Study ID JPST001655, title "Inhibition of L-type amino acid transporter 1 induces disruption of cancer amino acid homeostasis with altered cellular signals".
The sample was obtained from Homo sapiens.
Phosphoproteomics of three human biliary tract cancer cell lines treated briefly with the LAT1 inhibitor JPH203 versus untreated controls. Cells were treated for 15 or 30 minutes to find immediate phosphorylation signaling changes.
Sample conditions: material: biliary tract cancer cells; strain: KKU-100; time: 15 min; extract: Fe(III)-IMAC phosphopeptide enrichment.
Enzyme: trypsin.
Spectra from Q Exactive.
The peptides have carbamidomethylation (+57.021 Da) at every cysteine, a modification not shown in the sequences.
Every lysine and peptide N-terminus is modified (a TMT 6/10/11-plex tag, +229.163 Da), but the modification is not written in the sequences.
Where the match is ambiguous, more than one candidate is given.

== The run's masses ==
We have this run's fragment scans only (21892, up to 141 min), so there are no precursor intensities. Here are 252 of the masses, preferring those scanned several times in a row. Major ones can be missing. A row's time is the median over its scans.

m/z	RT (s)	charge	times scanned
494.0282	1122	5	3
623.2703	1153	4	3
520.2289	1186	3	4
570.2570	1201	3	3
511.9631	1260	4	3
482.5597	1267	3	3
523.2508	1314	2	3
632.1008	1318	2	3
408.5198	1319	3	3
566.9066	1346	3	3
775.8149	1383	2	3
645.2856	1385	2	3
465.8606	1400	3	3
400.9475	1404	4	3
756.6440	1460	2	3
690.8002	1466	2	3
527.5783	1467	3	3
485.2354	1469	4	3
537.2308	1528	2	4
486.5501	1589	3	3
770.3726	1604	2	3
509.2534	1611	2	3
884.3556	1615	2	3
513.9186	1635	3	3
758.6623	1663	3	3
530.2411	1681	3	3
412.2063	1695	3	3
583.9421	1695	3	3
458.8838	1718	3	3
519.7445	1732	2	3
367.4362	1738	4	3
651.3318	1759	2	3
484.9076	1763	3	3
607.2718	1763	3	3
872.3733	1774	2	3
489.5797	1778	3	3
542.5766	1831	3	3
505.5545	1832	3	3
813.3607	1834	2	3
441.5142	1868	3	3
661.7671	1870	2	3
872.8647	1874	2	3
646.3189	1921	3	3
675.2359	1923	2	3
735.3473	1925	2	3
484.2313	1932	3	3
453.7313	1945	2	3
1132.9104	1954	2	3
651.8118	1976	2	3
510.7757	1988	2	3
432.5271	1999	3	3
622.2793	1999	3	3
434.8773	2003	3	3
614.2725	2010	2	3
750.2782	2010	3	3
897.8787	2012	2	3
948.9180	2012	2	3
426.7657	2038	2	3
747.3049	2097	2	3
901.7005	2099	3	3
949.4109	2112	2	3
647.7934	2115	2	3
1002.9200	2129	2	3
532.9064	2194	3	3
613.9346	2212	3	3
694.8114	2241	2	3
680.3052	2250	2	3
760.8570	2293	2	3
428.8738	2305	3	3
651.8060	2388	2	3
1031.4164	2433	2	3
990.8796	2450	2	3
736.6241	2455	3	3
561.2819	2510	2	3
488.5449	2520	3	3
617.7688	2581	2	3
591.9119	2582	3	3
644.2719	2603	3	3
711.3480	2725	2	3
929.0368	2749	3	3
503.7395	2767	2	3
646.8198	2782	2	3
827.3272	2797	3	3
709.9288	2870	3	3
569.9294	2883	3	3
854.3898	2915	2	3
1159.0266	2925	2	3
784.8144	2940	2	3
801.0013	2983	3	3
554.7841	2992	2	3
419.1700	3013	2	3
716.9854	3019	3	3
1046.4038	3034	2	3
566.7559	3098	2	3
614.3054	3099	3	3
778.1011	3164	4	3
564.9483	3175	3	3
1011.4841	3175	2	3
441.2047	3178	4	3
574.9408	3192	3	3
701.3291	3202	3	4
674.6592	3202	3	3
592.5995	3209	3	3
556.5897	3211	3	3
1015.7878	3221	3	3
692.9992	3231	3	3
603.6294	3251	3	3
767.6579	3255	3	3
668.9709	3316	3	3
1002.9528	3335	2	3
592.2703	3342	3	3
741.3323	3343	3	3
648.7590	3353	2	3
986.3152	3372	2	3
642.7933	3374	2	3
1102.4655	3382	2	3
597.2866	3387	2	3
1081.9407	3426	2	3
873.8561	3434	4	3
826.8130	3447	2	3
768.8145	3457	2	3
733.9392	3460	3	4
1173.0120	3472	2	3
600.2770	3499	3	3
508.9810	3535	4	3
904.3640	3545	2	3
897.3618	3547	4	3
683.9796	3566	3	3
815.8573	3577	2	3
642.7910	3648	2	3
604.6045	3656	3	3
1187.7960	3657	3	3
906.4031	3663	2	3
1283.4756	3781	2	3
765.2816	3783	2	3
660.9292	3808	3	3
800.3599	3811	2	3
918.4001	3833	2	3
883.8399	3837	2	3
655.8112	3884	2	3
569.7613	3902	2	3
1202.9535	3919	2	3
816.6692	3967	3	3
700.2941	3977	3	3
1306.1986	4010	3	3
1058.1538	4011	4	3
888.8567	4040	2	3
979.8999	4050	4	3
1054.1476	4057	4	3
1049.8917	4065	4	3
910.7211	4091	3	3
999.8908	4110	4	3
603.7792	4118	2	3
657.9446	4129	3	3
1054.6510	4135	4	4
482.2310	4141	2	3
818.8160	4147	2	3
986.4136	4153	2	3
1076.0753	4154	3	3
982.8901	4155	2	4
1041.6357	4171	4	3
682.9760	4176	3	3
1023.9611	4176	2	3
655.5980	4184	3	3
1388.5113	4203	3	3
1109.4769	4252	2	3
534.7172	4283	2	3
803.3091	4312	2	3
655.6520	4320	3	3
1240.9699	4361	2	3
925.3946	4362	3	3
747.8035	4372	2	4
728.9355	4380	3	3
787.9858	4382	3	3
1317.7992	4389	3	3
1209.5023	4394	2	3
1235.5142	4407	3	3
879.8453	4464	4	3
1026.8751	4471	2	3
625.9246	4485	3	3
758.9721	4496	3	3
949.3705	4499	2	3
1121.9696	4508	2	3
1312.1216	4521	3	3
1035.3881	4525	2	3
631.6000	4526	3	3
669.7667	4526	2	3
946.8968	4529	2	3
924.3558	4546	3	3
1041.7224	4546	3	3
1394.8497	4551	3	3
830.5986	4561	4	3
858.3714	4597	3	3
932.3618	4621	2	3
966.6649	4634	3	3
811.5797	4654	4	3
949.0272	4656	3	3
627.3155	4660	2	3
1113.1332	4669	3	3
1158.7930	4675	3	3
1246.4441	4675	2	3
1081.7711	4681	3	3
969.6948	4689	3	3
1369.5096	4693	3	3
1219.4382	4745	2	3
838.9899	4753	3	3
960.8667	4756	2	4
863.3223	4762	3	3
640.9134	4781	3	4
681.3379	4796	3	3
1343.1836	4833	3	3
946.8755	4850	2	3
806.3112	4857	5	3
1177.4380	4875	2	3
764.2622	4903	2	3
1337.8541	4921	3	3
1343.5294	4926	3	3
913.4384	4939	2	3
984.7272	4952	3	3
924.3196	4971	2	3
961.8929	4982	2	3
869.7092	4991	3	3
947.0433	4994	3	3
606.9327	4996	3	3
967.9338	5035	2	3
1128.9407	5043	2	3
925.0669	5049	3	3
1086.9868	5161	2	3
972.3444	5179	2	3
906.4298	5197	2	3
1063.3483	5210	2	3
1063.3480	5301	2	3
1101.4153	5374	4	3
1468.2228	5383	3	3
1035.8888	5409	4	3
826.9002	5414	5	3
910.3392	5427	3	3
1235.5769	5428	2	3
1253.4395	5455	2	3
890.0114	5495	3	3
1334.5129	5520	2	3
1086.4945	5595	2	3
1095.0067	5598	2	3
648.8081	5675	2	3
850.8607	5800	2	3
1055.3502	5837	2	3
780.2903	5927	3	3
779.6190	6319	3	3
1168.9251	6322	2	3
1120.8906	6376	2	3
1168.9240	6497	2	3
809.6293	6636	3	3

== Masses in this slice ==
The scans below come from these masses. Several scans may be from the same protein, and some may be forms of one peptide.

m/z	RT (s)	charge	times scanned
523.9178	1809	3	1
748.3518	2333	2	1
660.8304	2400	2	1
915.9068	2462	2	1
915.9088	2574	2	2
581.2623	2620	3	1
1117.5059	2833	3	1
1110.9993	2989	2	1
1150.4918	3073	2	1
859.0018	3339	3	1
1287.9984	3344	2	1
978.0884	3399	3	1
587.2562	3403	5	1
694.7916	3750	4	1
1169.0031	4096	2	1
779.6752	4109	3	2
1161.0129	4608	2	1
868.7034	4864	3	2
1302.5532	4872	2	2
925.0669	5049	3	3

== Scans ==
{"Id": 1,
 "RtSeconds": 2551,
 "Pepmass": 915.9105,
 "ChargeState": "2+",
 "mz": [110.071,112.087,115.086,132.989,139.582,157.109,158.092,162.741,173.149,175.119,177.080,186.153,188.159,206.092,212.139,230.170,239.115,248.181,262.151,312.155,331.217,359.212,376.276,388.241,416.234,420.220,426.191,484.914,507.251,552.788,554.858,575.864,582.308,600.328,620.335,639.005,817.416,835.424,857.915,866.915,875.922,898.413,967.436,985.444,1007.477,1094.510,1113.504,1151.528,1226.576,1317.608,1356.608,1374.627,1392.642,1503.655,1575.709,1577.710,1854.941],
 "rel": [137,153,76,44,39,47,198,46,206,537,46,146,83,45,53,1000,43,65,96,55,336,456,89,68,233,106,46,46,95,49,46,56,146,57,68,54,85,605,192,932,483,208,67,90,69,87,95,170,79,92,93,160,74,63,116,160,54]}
Annotation: cleaved tag at 230.170, precursor-H3PO4^2 at 866.915, y8 at 835.424, y1 at 175.119, b1 at 359.212, a1 at 331.217, b2 at 416.234, b8-H3PO4 at 898.413, y1-NH3 at 158.092, y12 at 1151.528, y15-H3PO4 at 1374.627, R-NH3 immonium at 112.087, b4-H3PO4 at 582.308, y4 at 420.220, y2 at 262.151, b10-H3PO4 at 1113.504, y5 at 507.251, y14-H3PO4 at 1317.608, b9-H3PO4 at 985.444, y11 at 1094.510, y8-H2O at 817.416, b11-H3PO4 at 1226.576, y10 at 1007.477, y6 at 620.335, a2 at 388.241, y1-H2O at 157.109
Hits:
1. EGPS(ph)GSGDSQLSASSR - 98%
From: General transcription factor 3C polypeptide 1 (GTF3C1, Q12789)

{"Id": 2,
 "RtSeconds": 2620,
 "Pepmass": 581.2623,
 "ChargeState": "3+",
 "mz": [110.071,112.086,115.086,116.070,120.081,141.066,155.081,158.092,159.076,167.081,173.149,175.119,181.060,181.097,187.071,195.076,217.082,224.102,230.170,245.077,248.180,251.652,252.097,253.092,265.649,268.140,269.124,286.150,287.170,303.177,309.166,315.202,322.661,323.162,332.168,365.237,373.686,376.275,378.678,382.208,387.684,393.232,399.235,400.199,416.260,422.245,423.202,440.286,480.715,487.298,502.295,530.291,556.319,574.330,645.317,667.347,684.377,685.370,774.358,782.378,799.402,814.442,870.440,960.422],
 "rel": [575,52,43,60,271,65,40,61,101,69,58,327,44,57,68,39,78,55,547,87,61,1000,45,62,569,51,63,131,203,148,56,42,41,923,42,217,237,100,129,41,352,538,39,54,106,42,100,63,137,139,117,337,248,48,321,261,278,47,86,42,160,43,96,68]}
Annotation: b3^2 at 323.162, H immonium at 110.071, b2^2 at 265.649, cleaved tag at 230.170, b1 at 393.232, b4^2 at 387.684, b2 at 530.291, y1 at 175.119, b3 at 645.317, y6-H3PO4 at 684.377, y5-H3PO4 at 556.319, a1 at 365.237, y7-H3PO4 at 799.402, y2 at 303.177, y4 at 487.298, b6^2 at 480.715, y2-NH3 at 286.150, b4-H2O^2 at 378.678, a2 at 502.295, y3 at 416.260, internal-AD-CO at 159.076, b5^2 at 423.202, y8-H3PO4 at 870.440, internal-DE at 245.077, b4 at 774.358, internal-DE-CO at 217.082, b6 at 960.422, internal-AD at 187.071, internal-HD at 253.092, y1-NH3 at 158.092, R-NH3 immonium at 112.086, y3-NH3 at 399.235
Hits:
1. YHDEADQS(ph)ALQR - 99%
From: General transcription factor 3C polypeptide 1 (GTF3C1, Q12789)

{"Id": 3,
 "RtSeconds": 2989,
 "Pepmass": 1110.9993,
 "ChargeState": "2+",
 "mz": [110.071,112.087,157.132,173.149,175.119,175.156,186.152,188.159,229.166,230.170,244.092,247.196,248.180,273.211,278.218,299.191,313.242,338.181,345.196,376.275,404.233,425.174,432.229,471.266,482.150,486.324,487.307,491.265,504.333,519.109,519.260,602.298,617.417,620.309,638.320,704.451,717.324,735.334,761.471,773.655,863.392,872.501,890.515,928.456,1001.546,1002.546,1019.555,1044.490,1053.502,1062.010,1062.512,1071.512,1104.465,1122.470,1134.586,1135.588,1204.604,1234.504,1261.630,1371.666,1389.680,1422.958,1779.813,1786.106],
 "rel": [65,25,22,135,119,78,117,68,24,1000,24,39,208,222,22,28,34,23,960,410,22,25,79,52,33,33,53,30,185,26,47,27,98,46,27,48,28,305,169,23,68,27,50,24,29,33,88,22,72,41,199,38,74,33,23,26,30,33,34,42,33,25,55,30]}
Annotation: cleaved tag at 230.170, b1 at 345.196, y1 at 376.275, y2 at 504.333, y5 at 761.471, y3 at 617.417, y7 at 1019.555, b9-H3PO4 at 1104.465, y2-NH3 at 487.307, y6 at 890.515, y4 at 704.451, precursor-H3PO4^2 at 1062.010, y2-H2O at 486.324, y7-H2O iso1 at 1002.546, y7-H2O at 1001.546, b5-H3PO4 at 717.324, y6-H2O at 872.501, b4-H3PO4 at 602.298, y8 iso1 at 1135.588, y8 at 1134.586
Hits:
1. N(deam)S(ph)STDQGSDEEGSLQK - 90%
From: General transcription factor 3C polypeptide 1 (GTF3C1, Q12789)

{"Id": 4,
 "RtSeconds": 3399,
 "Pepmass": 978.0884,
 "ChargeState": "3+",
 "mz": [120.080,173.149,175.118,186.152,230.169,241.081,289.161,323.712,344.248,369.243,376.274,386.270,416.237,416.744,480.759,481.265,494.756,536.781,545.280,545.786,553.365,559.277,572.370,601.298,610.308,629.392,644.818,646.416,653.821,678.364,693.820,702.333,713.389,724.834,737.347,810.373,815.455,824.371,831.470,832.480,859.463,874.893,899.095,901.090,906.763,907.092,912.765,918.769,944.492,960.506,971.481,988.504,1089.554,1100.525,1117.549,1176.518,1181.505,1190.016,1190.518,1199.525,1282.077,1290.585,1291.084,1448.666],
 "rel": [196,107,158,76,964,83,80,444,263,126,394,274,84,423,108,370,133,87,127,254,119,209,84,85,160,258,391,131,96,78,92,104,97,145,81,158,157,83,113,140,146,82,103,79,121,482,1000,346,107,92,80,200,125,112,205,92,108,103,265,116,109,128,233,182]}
Annotation: cleaved tag at 230.169, y4^2 at 323.712, y6^2 at 416.744, y1 at 376.274, y10-H3PO4^2 at 644.818, y7^2 at 481.265, b1 at 386.270, y4-NH3 at 629.392, y8^2 at 545.786, b7^2 at 559.277, b7 at 1117.549, b6 at 988.504, F immonium at 120.080, b10-H3PO4 at 1448.666, y9^2 at 610.308, y6-NH3 at 815.455, b5 at 859.463, b10-H3PO4^2 at 724.834, y6 at 832.480, b6^2 at 494.756, y4 at 646.416, a7 at 1089.554, b3-NH3 at 553.365, a5 at 831.470, b7-NH3 at 1100.525, y7-NH3 at 944.492, y11-H3PO4^2 at 702.333, b4-NH3 at 713.389, a6 at 960.506, y8-H2O^2 at 536.781, y9-H2O^2 at 601.298, y3-NH3 at 572.370, b6-NH3 at 971.481
Hits:
1. RIACEEEFS(ph)DS(ph)EEEGEGGRK - 99%
From: Histone deacetylase 1 (HDAC1, Q13547)

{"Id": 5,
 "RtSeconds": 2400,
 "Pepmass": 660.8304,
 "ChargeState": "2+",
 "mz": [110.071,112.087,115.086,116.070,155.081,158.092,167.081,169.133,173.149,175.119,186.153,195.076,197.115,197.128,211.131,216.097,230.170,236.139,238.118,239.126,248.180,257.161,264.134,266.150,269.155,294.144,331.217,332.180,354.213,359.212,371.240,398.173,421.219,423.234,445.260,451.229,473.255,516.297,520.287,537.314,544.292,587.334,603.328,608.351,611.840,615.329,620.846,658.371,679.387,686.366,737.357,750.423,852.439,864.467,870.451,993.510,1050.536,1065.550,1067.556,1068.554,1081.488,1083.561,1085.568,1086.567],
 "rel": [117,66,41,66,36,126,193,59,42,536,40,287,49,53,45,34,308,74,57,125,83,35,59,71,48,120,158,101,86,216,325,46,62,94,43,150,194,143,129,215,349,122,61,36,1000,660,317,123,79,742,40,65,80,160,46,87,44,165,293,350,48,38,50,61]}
Annotation: precursor-H3PO4^2 at 611.840, b5 at 686.366, b4 at 615.329, y1 at 175.119, b3 at 544.292, y3 at 371.240, cleaved tag at 230.170, b1 at 359.212, y5-H3PO4 at 537.314, b2 at 473.255, y9-H3PO4 at 864.467, a1 at 331.217, a3 at 516.297, y1-NH3 at 158.092, a5 at 658.371, a4 at 587.334, y3-NH3 at 354.213, b7-H3PO4 at 852.439, y7-H3PO4 at 679.387, R-NH3 immonium at 112.087, y8-H3PO4 at 750.423, internal-PV-CO at 169.133, internal-PV at 197.128, a2 at 445.260, y6-H3PO4 at 608.351, y2-NH3 at 257.161
Hits:
1. ENAAAPS(ph)PVR - 99%
From: Paralemmin-1 (PALM, O75781)

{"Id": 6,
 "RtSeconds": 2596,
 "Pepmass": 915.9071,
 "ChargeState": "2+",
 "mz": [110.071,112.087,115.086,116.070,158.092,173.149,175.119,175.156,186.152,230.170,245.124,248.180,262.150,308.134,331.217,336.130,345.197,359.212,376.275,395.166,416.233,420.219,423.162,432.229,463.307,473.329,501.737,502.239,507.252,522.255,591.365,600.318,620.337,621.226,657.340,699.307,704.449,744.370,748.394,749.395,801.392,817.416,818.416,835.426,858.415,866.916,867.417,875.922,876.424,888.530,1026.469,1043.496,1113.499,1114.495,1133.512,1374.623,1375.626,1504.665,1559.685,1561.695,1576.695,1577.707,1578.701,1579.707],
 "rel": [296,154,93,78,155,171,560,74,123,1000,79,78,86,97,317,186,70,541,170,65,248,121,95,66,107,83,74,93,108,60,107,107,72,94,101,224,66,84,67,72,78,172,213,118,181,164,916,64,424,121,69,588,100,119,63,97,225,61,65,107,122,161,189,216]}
Same precursor as scan 1. A modification may sit on another residue here, which would move the fragments between the two sites. Shared peaks include scan 1's b1, b2, y1, y2, y4, y5 and y6.
Annotation: cleaved tag at 230.170, y1 at 175.119, b1 at 359.212, a1 at 331.217, b2 at 416.233, y8-H3PO4 at 817.416, precursor-H3PO4^2 at 866.916, y1-NH3 at 158.092, R-NH3 immonium at 112.087, y4 at 420.219, b10-H3PO4 iso1 at 1114.495, y5 at 507.252, b4 at 600.318, b5 at 657.340, b10-H3PO4 at 1113.499, y15-H3PO4 at 1374.623, y2 at 262.150, b6 at 744.370, y2-NH3 at 245.124, b7 at 801.392, y6 at 620.337, y7 at 748.394, y12-H3PO4 at 1133.512
Hits:
1. EGPSGSGDS(ph)QLSASSR - 98%
From: General transcription factor 3C polypeptide 1 (GTF3C1, Q12789)

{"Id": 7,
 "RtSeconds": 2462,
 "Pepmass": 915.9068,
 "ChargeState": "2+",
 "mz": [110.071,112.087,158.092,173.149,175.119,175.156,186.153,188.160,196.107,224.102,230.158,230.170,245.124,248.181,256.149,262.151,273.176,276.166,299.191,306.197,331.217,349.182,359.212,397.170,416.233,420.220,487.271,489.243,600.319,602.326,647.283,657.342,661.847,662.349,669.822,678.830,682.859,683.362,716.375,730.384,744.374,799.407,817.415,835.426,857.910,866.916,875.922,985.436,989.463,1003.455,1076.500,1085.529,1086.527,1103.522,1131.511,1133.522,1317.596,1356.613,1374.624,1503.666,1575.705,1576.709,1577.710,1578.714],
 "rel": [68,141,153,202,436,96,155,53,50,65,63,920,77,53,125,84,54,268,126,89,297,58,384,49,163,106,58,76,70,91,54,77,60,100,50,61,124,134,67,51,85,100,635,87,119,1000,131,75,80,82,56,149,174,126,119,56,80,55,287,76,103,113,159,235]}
Same precursor as scan 6, but 2 min earlier. A modification may sit on another residue here, which would move the fragments between the two sites. Shared peaks include scan 6's b1, b2, b4, b5, b6, y1, y2 and y4.
Annotation: precursor-H3PO4^2 at 866.916, cleaved tag at 230.170, y8-H3PO4 at 817.415, y1 at 175.119, b1 at 359.212, a1 at 331.217, y15-H3PO4 at 1374.624, b2 at 416.233, y1-NH3 at 158.092, R-NH3 immonium at 112.087, a10 at 1103.522, b10 at 1131.511, y4 at 420.220, y6-H3PO4 at 602.326, b6 at 744.374, y2 at 262.151, b9 at 1003.455, y10-H3PO4 at 989.463, y14-H3PO4 at 1317.596, b5 at 657.342, y2-NH3 at 245.124, y5-H3PO4 at 489.243, b9-H2O at 985.436, b4 at 600.319, a6 at 716.375, y3 at 349.182, y12-H3PO4 at 1133.522, y11-H3PO4 at 1076.500, y7-H3PO4 at 730.384
Hits:
1. EGPSGSGDSQLS(ph)ASSR - 98%
From: General transcription factor 3C polypeptide 1 (GTF3C1, Q12789)

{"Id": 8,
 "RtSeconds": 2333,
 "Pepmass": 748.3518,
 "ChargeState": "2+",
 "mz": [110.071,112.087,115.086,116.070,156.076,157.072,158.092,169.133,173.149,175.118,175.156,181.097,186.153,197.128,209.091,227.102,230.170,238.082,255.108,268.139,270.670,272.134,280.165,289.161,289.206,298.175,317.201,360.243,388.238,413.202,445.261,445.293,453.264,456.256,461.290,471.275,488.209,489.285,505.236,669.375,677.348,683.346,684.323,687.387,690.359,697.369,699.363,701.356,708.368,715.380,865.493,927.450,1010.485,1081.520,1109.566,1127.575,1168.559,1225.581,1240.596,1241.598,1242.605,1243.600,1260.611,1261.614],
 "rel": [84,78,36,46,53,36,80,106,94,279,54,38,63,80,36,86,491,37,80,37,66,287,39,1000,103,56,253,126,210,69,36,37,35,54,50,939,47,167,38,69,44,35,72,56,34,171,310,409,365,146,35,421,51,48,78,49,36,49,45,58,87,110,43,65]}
Annotation: y2 at 289.161, b3-H3PO4 at 471.275, cleaved tag at 230.170, y8 at 927.450, y6 at 701.356, precursor-H3PO4^2 at 699.363, y2-NH3 at 272.134, y1 at 175.118, b1 at 317.201, b2 at 388.238, b5-H3PO4 at 697.369, a2 at 360.243, internal-PV-CO at 169.133, a1 at 289.206, internal-PE at 227.102, internal-PV at 197.128, y1-NH3 at 158.092, b9-H3PO4 at 1109.566, R-NH3 immonium at 112.087, y6-NH3 at 684.323, internal-PVTD at 413.202, internal-PVT at 298.175, y9-H3PO4 at 1010.485, y10-H3PO4 at 1081.520, y4-NH3 at 488.209, internal-PVT-H2O at 280.165, y4 at 505.236, internal-PE-H2O at 209.091, y6-H2O at 683.346
Hits:
1. SAT(ph)PEPVTDNR - 99%
From: Regulation of nuclear pre-mRNA domain-containing protein 2 (RPRD2, Q5VT52)

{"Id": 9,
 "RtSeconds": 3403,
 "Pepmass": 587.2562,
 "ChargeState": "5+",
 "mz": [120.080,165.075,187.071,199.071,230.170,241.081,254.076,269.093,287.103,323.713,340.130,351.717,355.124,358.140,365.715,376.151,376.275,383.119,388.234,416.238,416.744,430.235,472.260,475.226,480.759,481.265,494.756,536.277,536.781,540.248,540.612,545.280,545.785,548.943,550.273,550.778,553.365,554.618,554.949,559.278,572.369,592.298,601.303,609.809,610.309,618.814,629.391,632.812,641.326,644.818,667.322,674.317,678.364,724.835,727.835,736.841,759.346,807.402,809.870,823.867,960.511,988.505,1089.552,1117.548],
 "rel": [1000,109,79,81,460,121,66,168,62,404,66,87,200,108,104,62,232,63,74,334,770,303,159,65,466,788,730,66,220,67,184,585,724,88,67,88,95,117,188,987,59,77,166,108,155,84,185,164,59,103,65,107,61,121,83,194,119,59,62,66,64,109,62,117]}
Same neutral mass as scan 4, at another charge and at about the same time. Recurring here: scan 4's b7, b7^2, y1, y4^2, y6^2, y7^2, y8^2 and y9^2.
Annotation: F immonium at 120.080, b7^2 at 559.278, y7^2 at 481.265, y6^2 at 416.744, b6^2 at 494.756, y8^2 at 545.785, cleaved tag at 230.170, y4^2 at 323.713, b5^2 at 430.235, y1 at 376.275, y8-H2O^2 at 536.781, y4-NH3 at 629.391, y9-H2O^2 at 601.303, b8^2 at 632.812, y7-H2O^2 at 472.260, y9^2 at 610.309, b10-H3PO4^2 at 724.835, b7 at 1117.548, b6 at 988.505, b4^2 at 365.715, y10-H3PO4^2 at 644.818, b3-NH3 at 553.365, b7-H2O^2 iso1 at 550.778, internal-EG at 187.071, y5^2 at 388.234, b7-H2O^2 at 550.273, b9-H3PO4^2 at 667.322, a6 at 960.511, a7 at 1089.552, y3-NH3 at 572.369
Hits:
1. RIACEEEFS(ph)DS(ph)EEEGEGGRK - 99%
From: Histone deacetylase 1 (HDAC1, Q13547)

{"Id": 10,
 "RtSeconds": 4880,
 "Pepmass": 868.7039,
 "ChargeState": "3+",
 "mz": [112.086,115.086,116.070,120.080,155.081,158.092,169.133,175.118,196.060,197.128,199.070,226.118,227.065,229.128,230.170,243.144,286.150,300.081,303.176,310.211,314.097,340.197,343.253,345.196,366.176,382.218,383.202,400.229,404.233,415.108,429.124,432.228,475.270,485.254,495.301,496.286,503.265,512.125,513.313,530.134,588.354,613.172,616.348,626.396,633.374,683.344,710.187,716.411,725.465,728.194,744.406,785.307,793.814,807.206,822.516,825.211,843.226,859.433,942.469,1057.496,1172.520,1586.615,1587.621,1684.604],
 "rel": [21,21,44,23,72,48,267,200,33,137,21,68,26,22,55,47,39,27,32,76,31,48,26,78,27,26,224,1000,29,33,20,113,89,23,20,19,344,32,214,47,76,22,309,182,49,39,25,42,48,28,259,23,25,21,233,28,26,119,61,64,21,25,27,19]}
Annotation: y4 at 400.229, b3 at 503.265, b4 at 616.348, internal-PV-CO at 169.133, b5 at 744.406, y8 at 822.516, y4-NH3 at 383.202, y5 at 513.313, y1 at 175.118, y6 at 626.396, internal-PV at 197.128, b6 at 859.433, b2 at 432.228, a3 at 475.270, b1 at 345.196, internal-PVL at 310.211, a4 at 588.354, internal-PG at 155.081, internal-PGA at 226.118, b8-H3PO4 at 1057.496, b7-H3PO4 at 942.469, cleaved tag at 230.170, y1-NH3 at 158.092, y7 at 725.465, a5 at 716.411, y3-NH3 at 286.150, y3 at 303.176, a2 at 404.233, y4-H2O at 382.218, b3-H2O at 485.254, y2-NH3 at 229.128, b9-H3PO4 at 1172.520, R-NH3 immonium at 112.086, b13-H3PO4 at 1684.604, y5-NH3 at 496.286
Hits:
1. DSALQDT(ph)DDS(ph)DDDPVLIPGAR - 99%
From: DDB1- and CUL4-associated factor 6 (DCAF6, Q58WW2)

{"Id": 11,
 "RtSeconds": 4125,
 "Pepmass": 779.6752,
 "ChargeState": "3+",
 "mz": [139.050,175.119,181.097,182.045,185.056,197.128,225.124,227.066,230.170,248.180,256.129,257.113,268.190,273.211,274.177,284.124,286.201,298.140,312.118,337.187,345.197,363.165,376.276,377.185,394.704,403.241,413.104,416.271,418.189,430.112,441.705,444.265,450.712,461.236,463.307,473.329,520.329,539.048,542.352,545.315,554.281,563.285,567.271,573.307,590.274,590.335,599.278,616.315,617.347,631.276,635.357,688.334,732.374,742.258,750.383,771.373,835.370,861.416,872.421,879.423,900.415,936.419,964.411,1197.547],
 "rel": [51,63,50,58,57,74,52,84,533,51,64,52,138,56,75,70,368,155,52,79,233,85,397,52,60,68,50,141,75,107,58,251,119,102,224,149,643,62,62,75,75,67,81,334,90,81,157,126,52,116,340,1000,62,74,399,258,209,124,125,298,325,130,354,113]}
Annotation: b4 at 688.334, y3 at 520.329, cleaved tag at 230.170, y5 at 750.383, y1 at 376.276, b6 at 964.411, y4 at 635.357, b3 at 573.307, b6-CH4SO at 900.415, y6 at 879.423, b5-CH4SO at 771.373, b2 at 444.265, b1 at 345.197, y2 at 463.307, b5 at 835.370, a2 at 416.271, a6 at 936.419, y6-H2O at 861.416, a3 at 545.315, y5-H2O at 732.374, y4-H2O at 617.347
Hits:
1. DVEDM(ox)ELS(ph)DVEDDGSK - 99%
From: Regulation of nuclear pre-mRNA domain-containing protein 2 (RPRD2, Q5VT52)

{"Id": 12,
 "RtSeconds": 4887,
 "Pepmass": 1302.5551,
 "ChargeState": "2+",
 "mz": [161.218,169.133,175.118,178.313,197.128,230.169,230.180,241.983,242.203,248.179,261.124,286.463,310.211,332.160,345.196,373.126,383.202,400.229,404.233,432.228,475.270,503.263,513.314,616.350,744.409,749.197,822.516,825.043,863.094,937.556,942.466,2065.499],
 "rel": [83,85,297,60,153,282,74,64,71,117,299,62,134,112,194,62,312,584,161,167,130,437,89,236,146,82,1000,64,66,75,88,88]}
Same neutral mass as scan 10, in a different charge state and at about the same time. Shared peaks include that scan's b2, b3, b4, b5, y1, y4, y5 and y8.
Annotation: y8 at 822.516, y4 at 400.229, b3 at 503.263, y4-NH3 at 383.202, y1 at 175.118, cleaved tag at 230.169, b4 at 616.350, b1 at 345.196, b2 at 432.228, a2 at 404.233, internal-PV at 197.128, b5 at 744.409, internal-PVL at 310.211, a3 at 475.270, y5 at 513.314, b7-H3PO4 at 942.466, internal-PV-CO at 169.133, y9 at 937.556
Hits:
1. DSALQDT(ph)DDS(ph)DDDPVLIPGAR - 99%
From: DDB1- and CUL4-associated factor 6 (DCAF6, Q58WW2)

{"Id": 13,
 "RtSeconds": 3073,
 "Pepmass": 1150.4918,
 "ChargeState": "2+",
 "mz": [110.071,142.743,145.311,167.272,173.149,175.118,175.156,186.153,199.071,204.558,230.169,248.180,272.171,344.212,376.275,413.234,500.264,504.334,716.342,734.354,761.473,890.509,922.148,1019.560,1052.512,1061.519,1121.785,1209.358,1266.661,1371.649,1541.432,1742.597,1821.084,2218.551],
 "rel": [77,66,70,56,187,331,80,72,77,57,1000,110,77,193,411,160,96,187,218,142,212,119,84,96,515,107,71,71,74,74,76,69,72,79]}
Relative to scan 3, this peptide measures about 78.99 Da heavier. Recurring here: scan 3's y1, y2, y5, y6 and y7.
Annotation: cleaved tag at 230.169, y1 at 376.275, b5-H3PO4 at 716.342, y5 at 761.473, b1 at 344.212, y2 at 504.334, b2-H3PO4 at 413.234, y6 at 890.509, b3-H3PO4 at 500.264, y7 at 1019.560
Hits:
1. NS(ph)STDQGS(ph)DEEGSLQK - 70%
2. NSS(ph)TDQGS(ph)DEEGSLQK - 20%
3. NSST(ph)DQGS(ph)DEEGSLQK - 10%
The peaks do not settle the modification site.
From: General transcription factor 3C polypeptide 1 (GTF3C1, Q12789)

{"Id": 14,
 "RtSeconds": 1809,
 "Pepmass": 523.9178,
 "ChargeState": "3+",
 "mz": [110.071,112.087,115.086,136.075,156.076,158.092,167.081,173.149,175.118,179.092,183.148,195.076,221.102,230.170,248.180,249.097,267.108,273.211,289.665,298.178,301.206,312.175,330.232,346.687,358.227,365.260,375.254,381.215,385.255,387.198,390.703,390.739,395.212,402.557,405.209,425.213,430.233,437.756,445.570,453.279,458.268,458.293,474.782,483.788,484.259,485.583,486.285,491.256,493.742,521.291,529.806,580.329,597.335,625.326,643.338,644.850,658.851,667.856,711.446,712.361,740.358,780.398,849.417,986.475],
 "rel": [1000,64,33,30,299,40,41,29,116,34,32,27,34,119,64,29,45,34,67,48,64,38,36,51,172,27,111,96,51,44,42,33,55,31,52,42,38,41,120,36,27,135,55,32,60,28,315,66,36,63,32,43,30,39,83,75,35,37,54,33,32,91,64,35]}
Annotation: H immonium at 110.071, b3 at 486.285, y1 at 156.076, b2 at 358.227, a3 at 458.293, cleaved tag at 230.170, y6 at 780.398, precursor-H3PO4^3 at 491.256, b1 at 301.206, y7-H3PO4 at 849.417, R-NH3 immonium at 112.087, b6-H3PO4^2 at 395.212, b5-H3PO4^2 at 346.687, y2-H2O at 267.108, y7-H3PO4^2 at 425.213, y6^2 at 390.703, internal-PLREE at 625.326, b4^2 at 312.175, y8-H3PO4^2 at 493.742, a2 at 330.232, b10-H3PO4^2 at 658.851, y8-H3PO4 at 986.475, a1 at 273.211, b8-H3PO4^2 at 529.806
Hits:
1. AGQHS(ph)PLREEH - 99%
From: Sentrin-specific protease 3 (SENP3, Q9H4L4)

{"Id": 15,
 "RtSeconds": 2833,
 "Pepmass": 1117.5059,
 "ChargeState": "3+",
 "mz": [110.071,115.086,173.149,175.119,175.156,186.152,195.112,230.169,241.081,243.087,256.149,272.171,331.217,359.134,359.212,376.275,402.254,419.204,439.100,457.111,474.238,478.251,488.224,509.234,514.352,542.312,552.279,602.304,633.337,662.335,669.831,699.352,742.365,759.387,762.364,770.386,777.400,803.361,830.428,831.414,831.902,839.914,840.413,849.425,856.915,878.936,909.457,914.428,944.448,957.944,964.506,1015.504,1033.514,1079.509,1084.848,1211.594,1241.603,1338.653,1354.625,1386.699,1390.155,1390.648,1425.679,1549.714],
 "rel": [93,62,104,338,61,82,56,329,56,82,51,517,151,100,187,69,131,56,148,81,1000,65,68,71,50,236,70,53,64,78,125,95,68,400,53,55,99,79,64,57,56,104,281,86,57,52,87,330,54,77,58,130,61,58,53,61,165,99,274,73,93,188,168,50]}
Annotation: b2 at 474.238, y2 at 272.171, y7-H3PO4 at 759.387, y1 at 175.119, b15^2 at 914.428, cleaved tag at 230.169, y27-H3PO4^2 iso1 at 1390.648, b1 at 359.212, y14-H3PO4 at 1425.679, y12-H3PO4 at 1241.603, a1 at 331.217, y10-H3PO4 at 1015.504, y13-H3PO4^2 at 669.831, y13-H3PO4 at 1338.653, b4 at 699.352, H immonium at 110.071, y27-H3PO4^2 at 1390.155, b6-NH3 at 909.457, y6-H3PO4 at 662.335, b16^2 at 957.944, internal-PPEGQ at 509.234, y4-H3PO4 at 478.251, b9^2 at 633.337, y8-H3PO4 at 830.428, b14^2 at 856.915, internal-PP at 195.112, internal-PPSH at 419.204, b5 at 770.386, precursor-H3PO4^3 at 1084.848
Hits:
1. EDPQARPLEGSSSEDSPPEGQAPPSHS(ph)PR - 98%
From: General transcription factor 3C polypeptide 1 (GTF3C1, Q12789)

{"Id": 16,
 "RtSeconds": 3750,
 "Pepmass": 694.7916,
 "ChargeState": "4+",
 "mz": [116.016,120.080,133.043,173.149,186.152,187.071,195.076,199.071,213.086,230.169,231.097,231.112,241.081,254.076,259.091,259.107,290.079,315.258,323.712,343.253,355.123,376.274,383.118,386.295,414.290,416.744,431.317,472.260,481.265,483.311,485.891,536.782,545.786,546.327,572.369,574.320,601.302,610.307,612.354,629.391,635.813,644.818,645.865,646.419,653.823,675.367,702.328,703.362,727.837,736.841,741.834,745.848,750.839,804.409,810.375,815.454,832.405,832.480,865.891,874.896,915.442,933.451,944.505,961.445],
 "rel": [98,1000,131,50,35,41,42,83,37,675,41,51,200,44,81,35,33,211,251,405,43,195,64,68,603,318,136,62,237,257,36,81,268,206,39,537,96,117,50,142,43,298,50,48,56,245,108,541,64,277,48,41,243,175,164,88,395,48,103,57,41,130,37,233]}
Against scan 4, the neutral mass is about 156.11 Da lighter. Recurring here: scan 4's y1, y4, y4^2, y6, y6^2, y7^2, y8^2 and y9^2. Shifted by that mass: scan 4's b5 to 703.362 (b4 here), b6 to 832.405 (b5 here), b7 to 961.445 (b6 here).
Annotation: F immonium at 120.080, cleaved tag at 230.169, b2 at 414.290, b4 at 703.362, b3 at 574.320, b1 at 343.253, b5 at 832.405, y6^2 at 416.744, y10-H3PO4^2 at 644.818, y8^2 at 545.786, y4^2 at 323.712, a4 at 675.367, y7^2 at 481.265, b6 at 961.445, a1 at 315.258, a3 at 546.327, internal-EE-H2O at 241.081, y1 at 376.274, a5 at 804.409, y4-NH3 at 629.391, C(cam) immonium at 133.043, a6 at 933.451, y9^2 at 610.307, y11-H3PO4^2 at 702.328, y9-H2O^2 at 601.302, y6-NH3 at 815.454, y8-H2O^2 at 536.782, internal-EE at 259.091, a2 at 386.295, y7-H2O^2 at 472.260, y6 at 832.480, y4 at 646.419, internal-EE-CO at 231.097, internal-EG at 187.071, y3-NH3 at 572.369, y7-NH3 at 944.505, internal-CE at 290.079
Hits:
1. IACEEEFS(ph)DS(ph)EEEGEGGRK - 99%
From: Histone deacetylase 1 (HDAC1, Q13547)

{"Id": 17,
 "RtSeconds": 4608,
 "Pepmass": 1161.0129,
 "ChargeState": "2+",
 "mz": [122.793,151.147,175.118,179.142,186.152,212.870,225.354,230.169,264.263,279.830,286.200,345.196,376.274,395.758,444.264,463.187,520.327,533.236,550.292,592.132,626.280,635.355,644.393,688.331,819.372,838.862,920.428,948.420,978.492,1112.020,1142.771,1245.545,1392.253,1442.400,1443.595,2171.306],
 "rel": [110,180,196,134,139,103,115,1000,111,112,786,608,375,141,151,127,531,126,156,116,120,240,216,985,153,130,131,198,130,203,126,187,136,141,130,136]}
Compared with scan 11, this peptide measures about 15.99 Da lighter. Shared peaks include scan 11's b1, b2, b4, y1, y3 and y4. Shifted by that mass: scan 11's b5 to 819.372, b6 to 948.420.
Annotation: cleaved tag at 230.169, b4 at 688.331, b1 at 345.196, y3 at 520.327, y1 at 376.274, y4 at 635.355, precursor-H3PO4^2 at 1112.020, b6 at 948.420, b9-H3PO4 at 1245.545, b5 at 819.372, b2 at 444.264, y7 at 978.492
Hits:
1. DVEDMELS(ph)DVEDDGSK - 99%
From: Regulation of nuclear pre-mRNA domain-containing protein 2 (RPRD2, Q5VT52)

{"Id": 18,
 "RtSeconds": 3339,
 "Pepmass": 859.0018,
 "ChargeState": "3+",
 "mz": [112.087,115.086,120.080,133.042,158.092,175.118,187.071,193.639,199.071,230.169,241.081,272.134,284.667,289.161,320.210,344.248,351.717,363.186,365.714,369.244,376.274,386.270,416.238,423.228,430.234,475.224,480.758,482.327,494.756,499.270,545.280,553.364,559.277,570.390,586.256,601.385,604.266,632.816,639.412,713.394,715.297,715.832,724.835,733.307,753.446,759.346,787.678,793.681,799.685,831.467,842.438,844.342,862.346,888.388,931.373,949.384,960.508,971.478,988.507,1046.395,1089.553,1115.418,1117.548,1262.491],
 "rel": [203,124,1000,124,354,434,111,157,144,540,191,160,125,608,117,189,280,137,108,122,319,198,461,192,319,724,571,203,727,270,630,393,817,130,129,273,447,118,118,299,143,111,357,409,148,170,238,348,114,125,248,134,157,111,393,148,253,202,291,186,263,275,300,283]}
Against scan 4, this peptide measures about 357.26 Da lighter. The peaks in common include that scan's b1, b6, b6^2, b7 and b7^2. Moved by the same mass: that scan's y4 to 289.161 (y3 here), y6 to 475.224 (y5 here).
Annotation: F immonium at 120.080, b7^2 at 559.277, b6^2 at 494.756, y5 at 475.224, y3 at 289.161, cleaved tag at 230.169, y6 at 604.266, y1 at 175.118, y7 at 733.307, y9-H3PO4 at 931.373, b3-NH3 at 553.364, b10-H3PO4^2 at 724.835, y1-NH3 at 158.092, b5^2 at 430.234, b7 at 1117.548, b4-NH3 at 713.394, b6 at 988.507, a7 at 1089.553, a6 at 960.508, b5-NH3 at 842.438, R-NH3 immonium at 112.087, b2-NH3 at 482.327, b6-NH3 at 971.478, b1 at 386.270, y10-H3PO4 at 1046.395, y3-NH3 at 272.134, b1^2 at 193.639, y8 at 862.346, y7-H2O at 715.297, y8-H2O at 844.342, b3 at 570.390, y6-H2O at 586.256, C(cam) immonium at 133.042, b8^2 at 632.816, internal-EG at 187.071, b4^2 at 365.714
Hits:
1. RIACEEEFS(ph)DS(ph)EEEGEGGR - 99%
From: Histone deacetylase 1 (HDAC1, Q13547)

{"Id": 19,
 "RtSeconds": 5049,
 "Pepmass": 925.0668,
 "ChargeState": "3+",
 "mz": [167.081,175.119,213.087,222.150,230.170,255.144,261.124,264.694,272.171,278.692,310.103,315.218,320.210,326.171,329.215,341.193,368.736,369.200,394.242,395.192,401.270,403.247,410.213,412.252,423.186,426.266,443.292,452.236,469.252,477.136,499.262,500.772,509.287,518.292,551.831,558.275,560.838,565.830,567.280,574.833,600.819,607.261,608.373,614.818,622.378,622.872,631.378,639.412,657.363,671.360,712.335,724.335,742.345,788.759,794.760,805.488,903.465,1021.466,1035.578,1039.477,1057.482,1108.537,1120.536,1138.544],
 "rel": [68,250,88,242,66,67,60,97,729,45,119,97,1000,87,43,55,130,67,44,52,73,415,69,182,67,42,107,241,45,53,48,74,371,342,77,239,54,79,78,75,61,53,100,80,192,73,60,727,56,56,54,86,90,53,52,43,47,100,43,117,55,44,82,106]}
Annotation: b4-H3PO4^2 at 320.210, y2 at 272.171, b4-H3PO4 at 639.412, y1 at 175.119, b2^2 at 222.150, b6-H3PO4^2 at 452.236, b8-H3PO4^2 at 558.275, b5-H3PO4^2 at 368.736, b2 at 443.292, y7-H3PO4 at 742.345, internal-PD at 213.087, internal-PDI at 326.171, b9-H3PO4^2 at 614.818, b4^2 at 369.200, y2-NH3 at 255.144, cleaved tag at 230.170, b10-H3PO4^2 at 671.360, y3-H3PO4 at 341.193, internal-PS(ph)PD at 477.136, b8^2 at 607.261, y5-H3PO4 at 499.262, b6-H3PO4 at 903.465, b3^2 at 278.692, b2-NH3 at 426.266
Hits:
1. GRLT(ph)PS(ph)PDIIVLS(ph)DNEASS(ph)PR - 95%
From: Transcriptional repressor p66-beta (GATAD2B, Q8WXI9)

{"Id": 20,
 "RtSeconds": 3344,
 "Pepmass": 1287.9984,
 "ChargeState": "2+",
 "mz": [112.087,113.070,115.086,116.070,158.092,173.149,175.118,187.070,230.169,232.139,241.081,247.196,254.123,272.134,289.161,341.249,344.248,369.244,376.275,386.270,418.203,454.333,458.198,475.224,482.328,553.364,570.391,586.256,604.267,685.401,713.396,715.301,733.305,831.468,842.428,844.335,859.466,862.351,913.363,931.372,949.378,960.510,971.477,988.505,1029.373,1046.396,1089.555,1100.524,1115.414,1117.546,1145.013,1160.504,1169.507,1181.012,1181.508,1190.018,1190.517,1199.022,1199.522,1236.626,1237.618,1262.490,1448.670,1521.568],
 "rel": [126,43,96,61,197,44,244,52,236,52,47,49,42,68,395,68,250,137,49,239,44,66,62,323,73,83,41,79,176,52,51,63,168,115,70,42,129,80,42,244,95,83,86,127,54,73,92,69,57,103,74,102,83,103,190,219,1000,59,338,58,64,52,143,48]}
The same neutral mass as scan 18, in a different charge state and at about the same time. The peaks in common include scan 18's b6, b7, y1, y3, y5, y6, y7 and y8.
Annotation: y3 at 289.161, y5 at 475.224, y1 at 175.118, y9-H3PO4 at 931.372, b1 at 386.270, cleaved tag at 230.169, y1-NH3 at 158.092, y6 at 604.267, y7 at 733.305, b10-H3PO4 at 1448.670, b5 at 859.466, b6 at 988.505, R-NH3 immonium at 112.087, a5 at 831.468, b7 at 1117.546, a7 at 1089.555, b6-NH3 at 971.477, b3-NH3 at 553.364, a6 at 960.510, y8 at 862.351, y6-H2O at 586.256, y10-H3PO4 at 1046.396, b2-NH3 at 482.328, b5-NH3 at 842.428, b7-NH3 at 1100.524, y3-NH3 at 272.134, y7-H2O at 715.301, y5-NH3 at 458.198, y2 at 232.139, internal-EG at 187.070, b4-NH3 at 713.396, y4 at 418.203, y8-H2O at 844.335, b3 at 570.391
Hits:
1. RIACEEEFS(ph)DS(ph)EEEGEGGR - 99%
From: Histone deacetylase 1 (HDAC1, Q13547)

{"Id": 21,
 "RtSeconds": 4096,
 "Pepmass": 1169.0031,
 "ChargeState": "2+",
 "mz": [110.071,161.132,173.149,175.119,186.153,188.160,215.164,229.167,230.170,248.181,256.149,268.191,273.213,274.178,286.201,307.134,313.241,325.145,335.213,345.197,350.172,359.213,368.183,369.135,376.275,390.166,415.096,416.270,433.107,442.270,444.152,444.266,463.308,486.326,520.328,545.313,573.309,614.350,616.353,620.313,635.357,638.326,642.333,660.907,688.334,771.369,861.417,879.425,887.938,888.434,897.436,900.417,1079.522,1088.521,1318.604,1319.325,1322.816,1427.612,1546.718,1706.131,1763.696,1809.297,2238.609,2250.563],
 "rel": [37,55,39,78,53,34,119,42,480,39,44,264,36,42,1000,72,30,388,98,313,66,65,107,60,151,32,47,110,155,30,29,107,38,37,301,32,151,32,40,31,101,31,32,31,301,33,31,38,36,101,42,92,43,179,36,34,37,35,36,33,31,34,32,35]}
Same neutral mass as scan 11, at another charge and at about the same time. Shared peaks include scan 11's b2, b3, b4, y1, y2, y3, y4 and y6.
Annotation: cleaved tag at 230.170, b1 at 345.197, y3 at 520.328, b4 at 688.334, b3 at 573.309, y1 at 376.275, a2 at 416.270, b2 at 444.266, y4 at 635.357, b6-CH4SO at 900.417, y2 at 463.308, y6 at 879.425, b5-CH4SO at 771.369, a3 at 545.313, y6-H2O at 861.417
Hits:
1. DVEDM(ox)ELS(ph)DVEDDGSK - 99%
From: Regulation of nuclear pre-mRNA domain-containing protein 2 (RPRD2, Q5VT52)

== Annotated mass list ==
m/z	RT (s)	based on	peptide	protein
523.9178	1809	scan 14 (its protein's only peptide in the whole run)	AGQHS(ph)PLREEH	SENP3 (rests on one peptide)
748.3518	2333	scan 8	SAT(ph)PEPVTDNR	RPRD2
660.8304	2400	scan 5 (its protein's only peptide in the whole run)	ENAAAPS(ph)PVR	PALM (rests on one peptide)
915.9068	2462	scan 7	EGPSGSGDSQLS(ph)ASSR	GTF3C1
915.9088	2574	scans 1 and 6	EGPS(ph)GSGDSQLSASSR	GTF3C1
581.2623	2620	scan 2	YHDEADQS(ph)ALQR	GTF3C1
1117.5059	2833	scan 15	EDPQARPLEGSSSEDSPPEGQAPPSHS(ph)PR	GTF3C1
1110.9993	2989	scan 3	N(deam)S(ph)STDQGSDEEGSLQK	GTF3C1
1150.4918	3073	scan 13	NS(ph)STDQGS(ph)DEEGSLQK (site uncertain)	GTF3C1
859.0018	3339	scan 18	RIACEEEFS(ph)DS(ph)EEEGEGGR	HDAC1
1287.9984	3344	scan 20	RIACEEEFS(ph)DS(ph)EEEGEGGR	HDAC1
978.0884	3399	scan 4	RIACEEEFS(ph)DS(ph)EEEGEGGRK	HDAC1
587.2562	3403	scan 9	RIACEEEFS(ph)DS(ph)EEEGEGGRK	HDAC1
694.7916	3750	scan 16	IACEEEFS(ph)DS(ph)EEEGEGGRK	HDAC1
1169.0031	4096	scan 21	DVEDM(ox)ELS(ph)DVEDDGSK	RPRD2
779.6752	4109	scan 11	DVEDM(ox)ELS(ph)DVEDDGSK	RPRD2
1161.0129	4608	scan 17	DVEDMELS(ph)DVEDDGSK	RPRD2
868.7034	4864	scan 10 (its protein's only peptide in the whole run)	DSALQDT(ph)DDS(ph)DDDPVLIPGAR	DCAF6 (rests on one peptide)
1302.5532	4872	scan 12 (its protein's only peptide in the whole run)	DSALQDT(ph)DDS(ph)DDDPVLIPGAR	DCAF6 (rests on one peptide)
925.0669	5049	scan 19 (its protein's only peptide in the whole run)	GRLT(ph)PS(ph)PDIIVLS(ph)DNEASS(ph)PR	GATAD2B (rests on one peptide)

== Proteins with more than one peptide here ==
- Scans 1, 2, 3, 6, 7, 13 and 15: 4 peptides of General transcription factor 3C polypeptide 1 (GTF3C1, Q12789). These scans cover residues 743-758, 1061-1076, 1246-1257 and 1830-1858 of its 2109 residues.
- Scans 4, 9, 16, 18 and 20: 3 peptides of Histone deacetylase 1 (HDAC1, Q13547). These scans cover residues 413-432 of its 482 residues.
- Scans 8, 11, 17 and 21: 2 peptides of Regulation of nuclear pre-mRNA domain-containing protein 2 (RPRD2, Q5VT52). These scans cover residues 356-382 of its 1461 residues.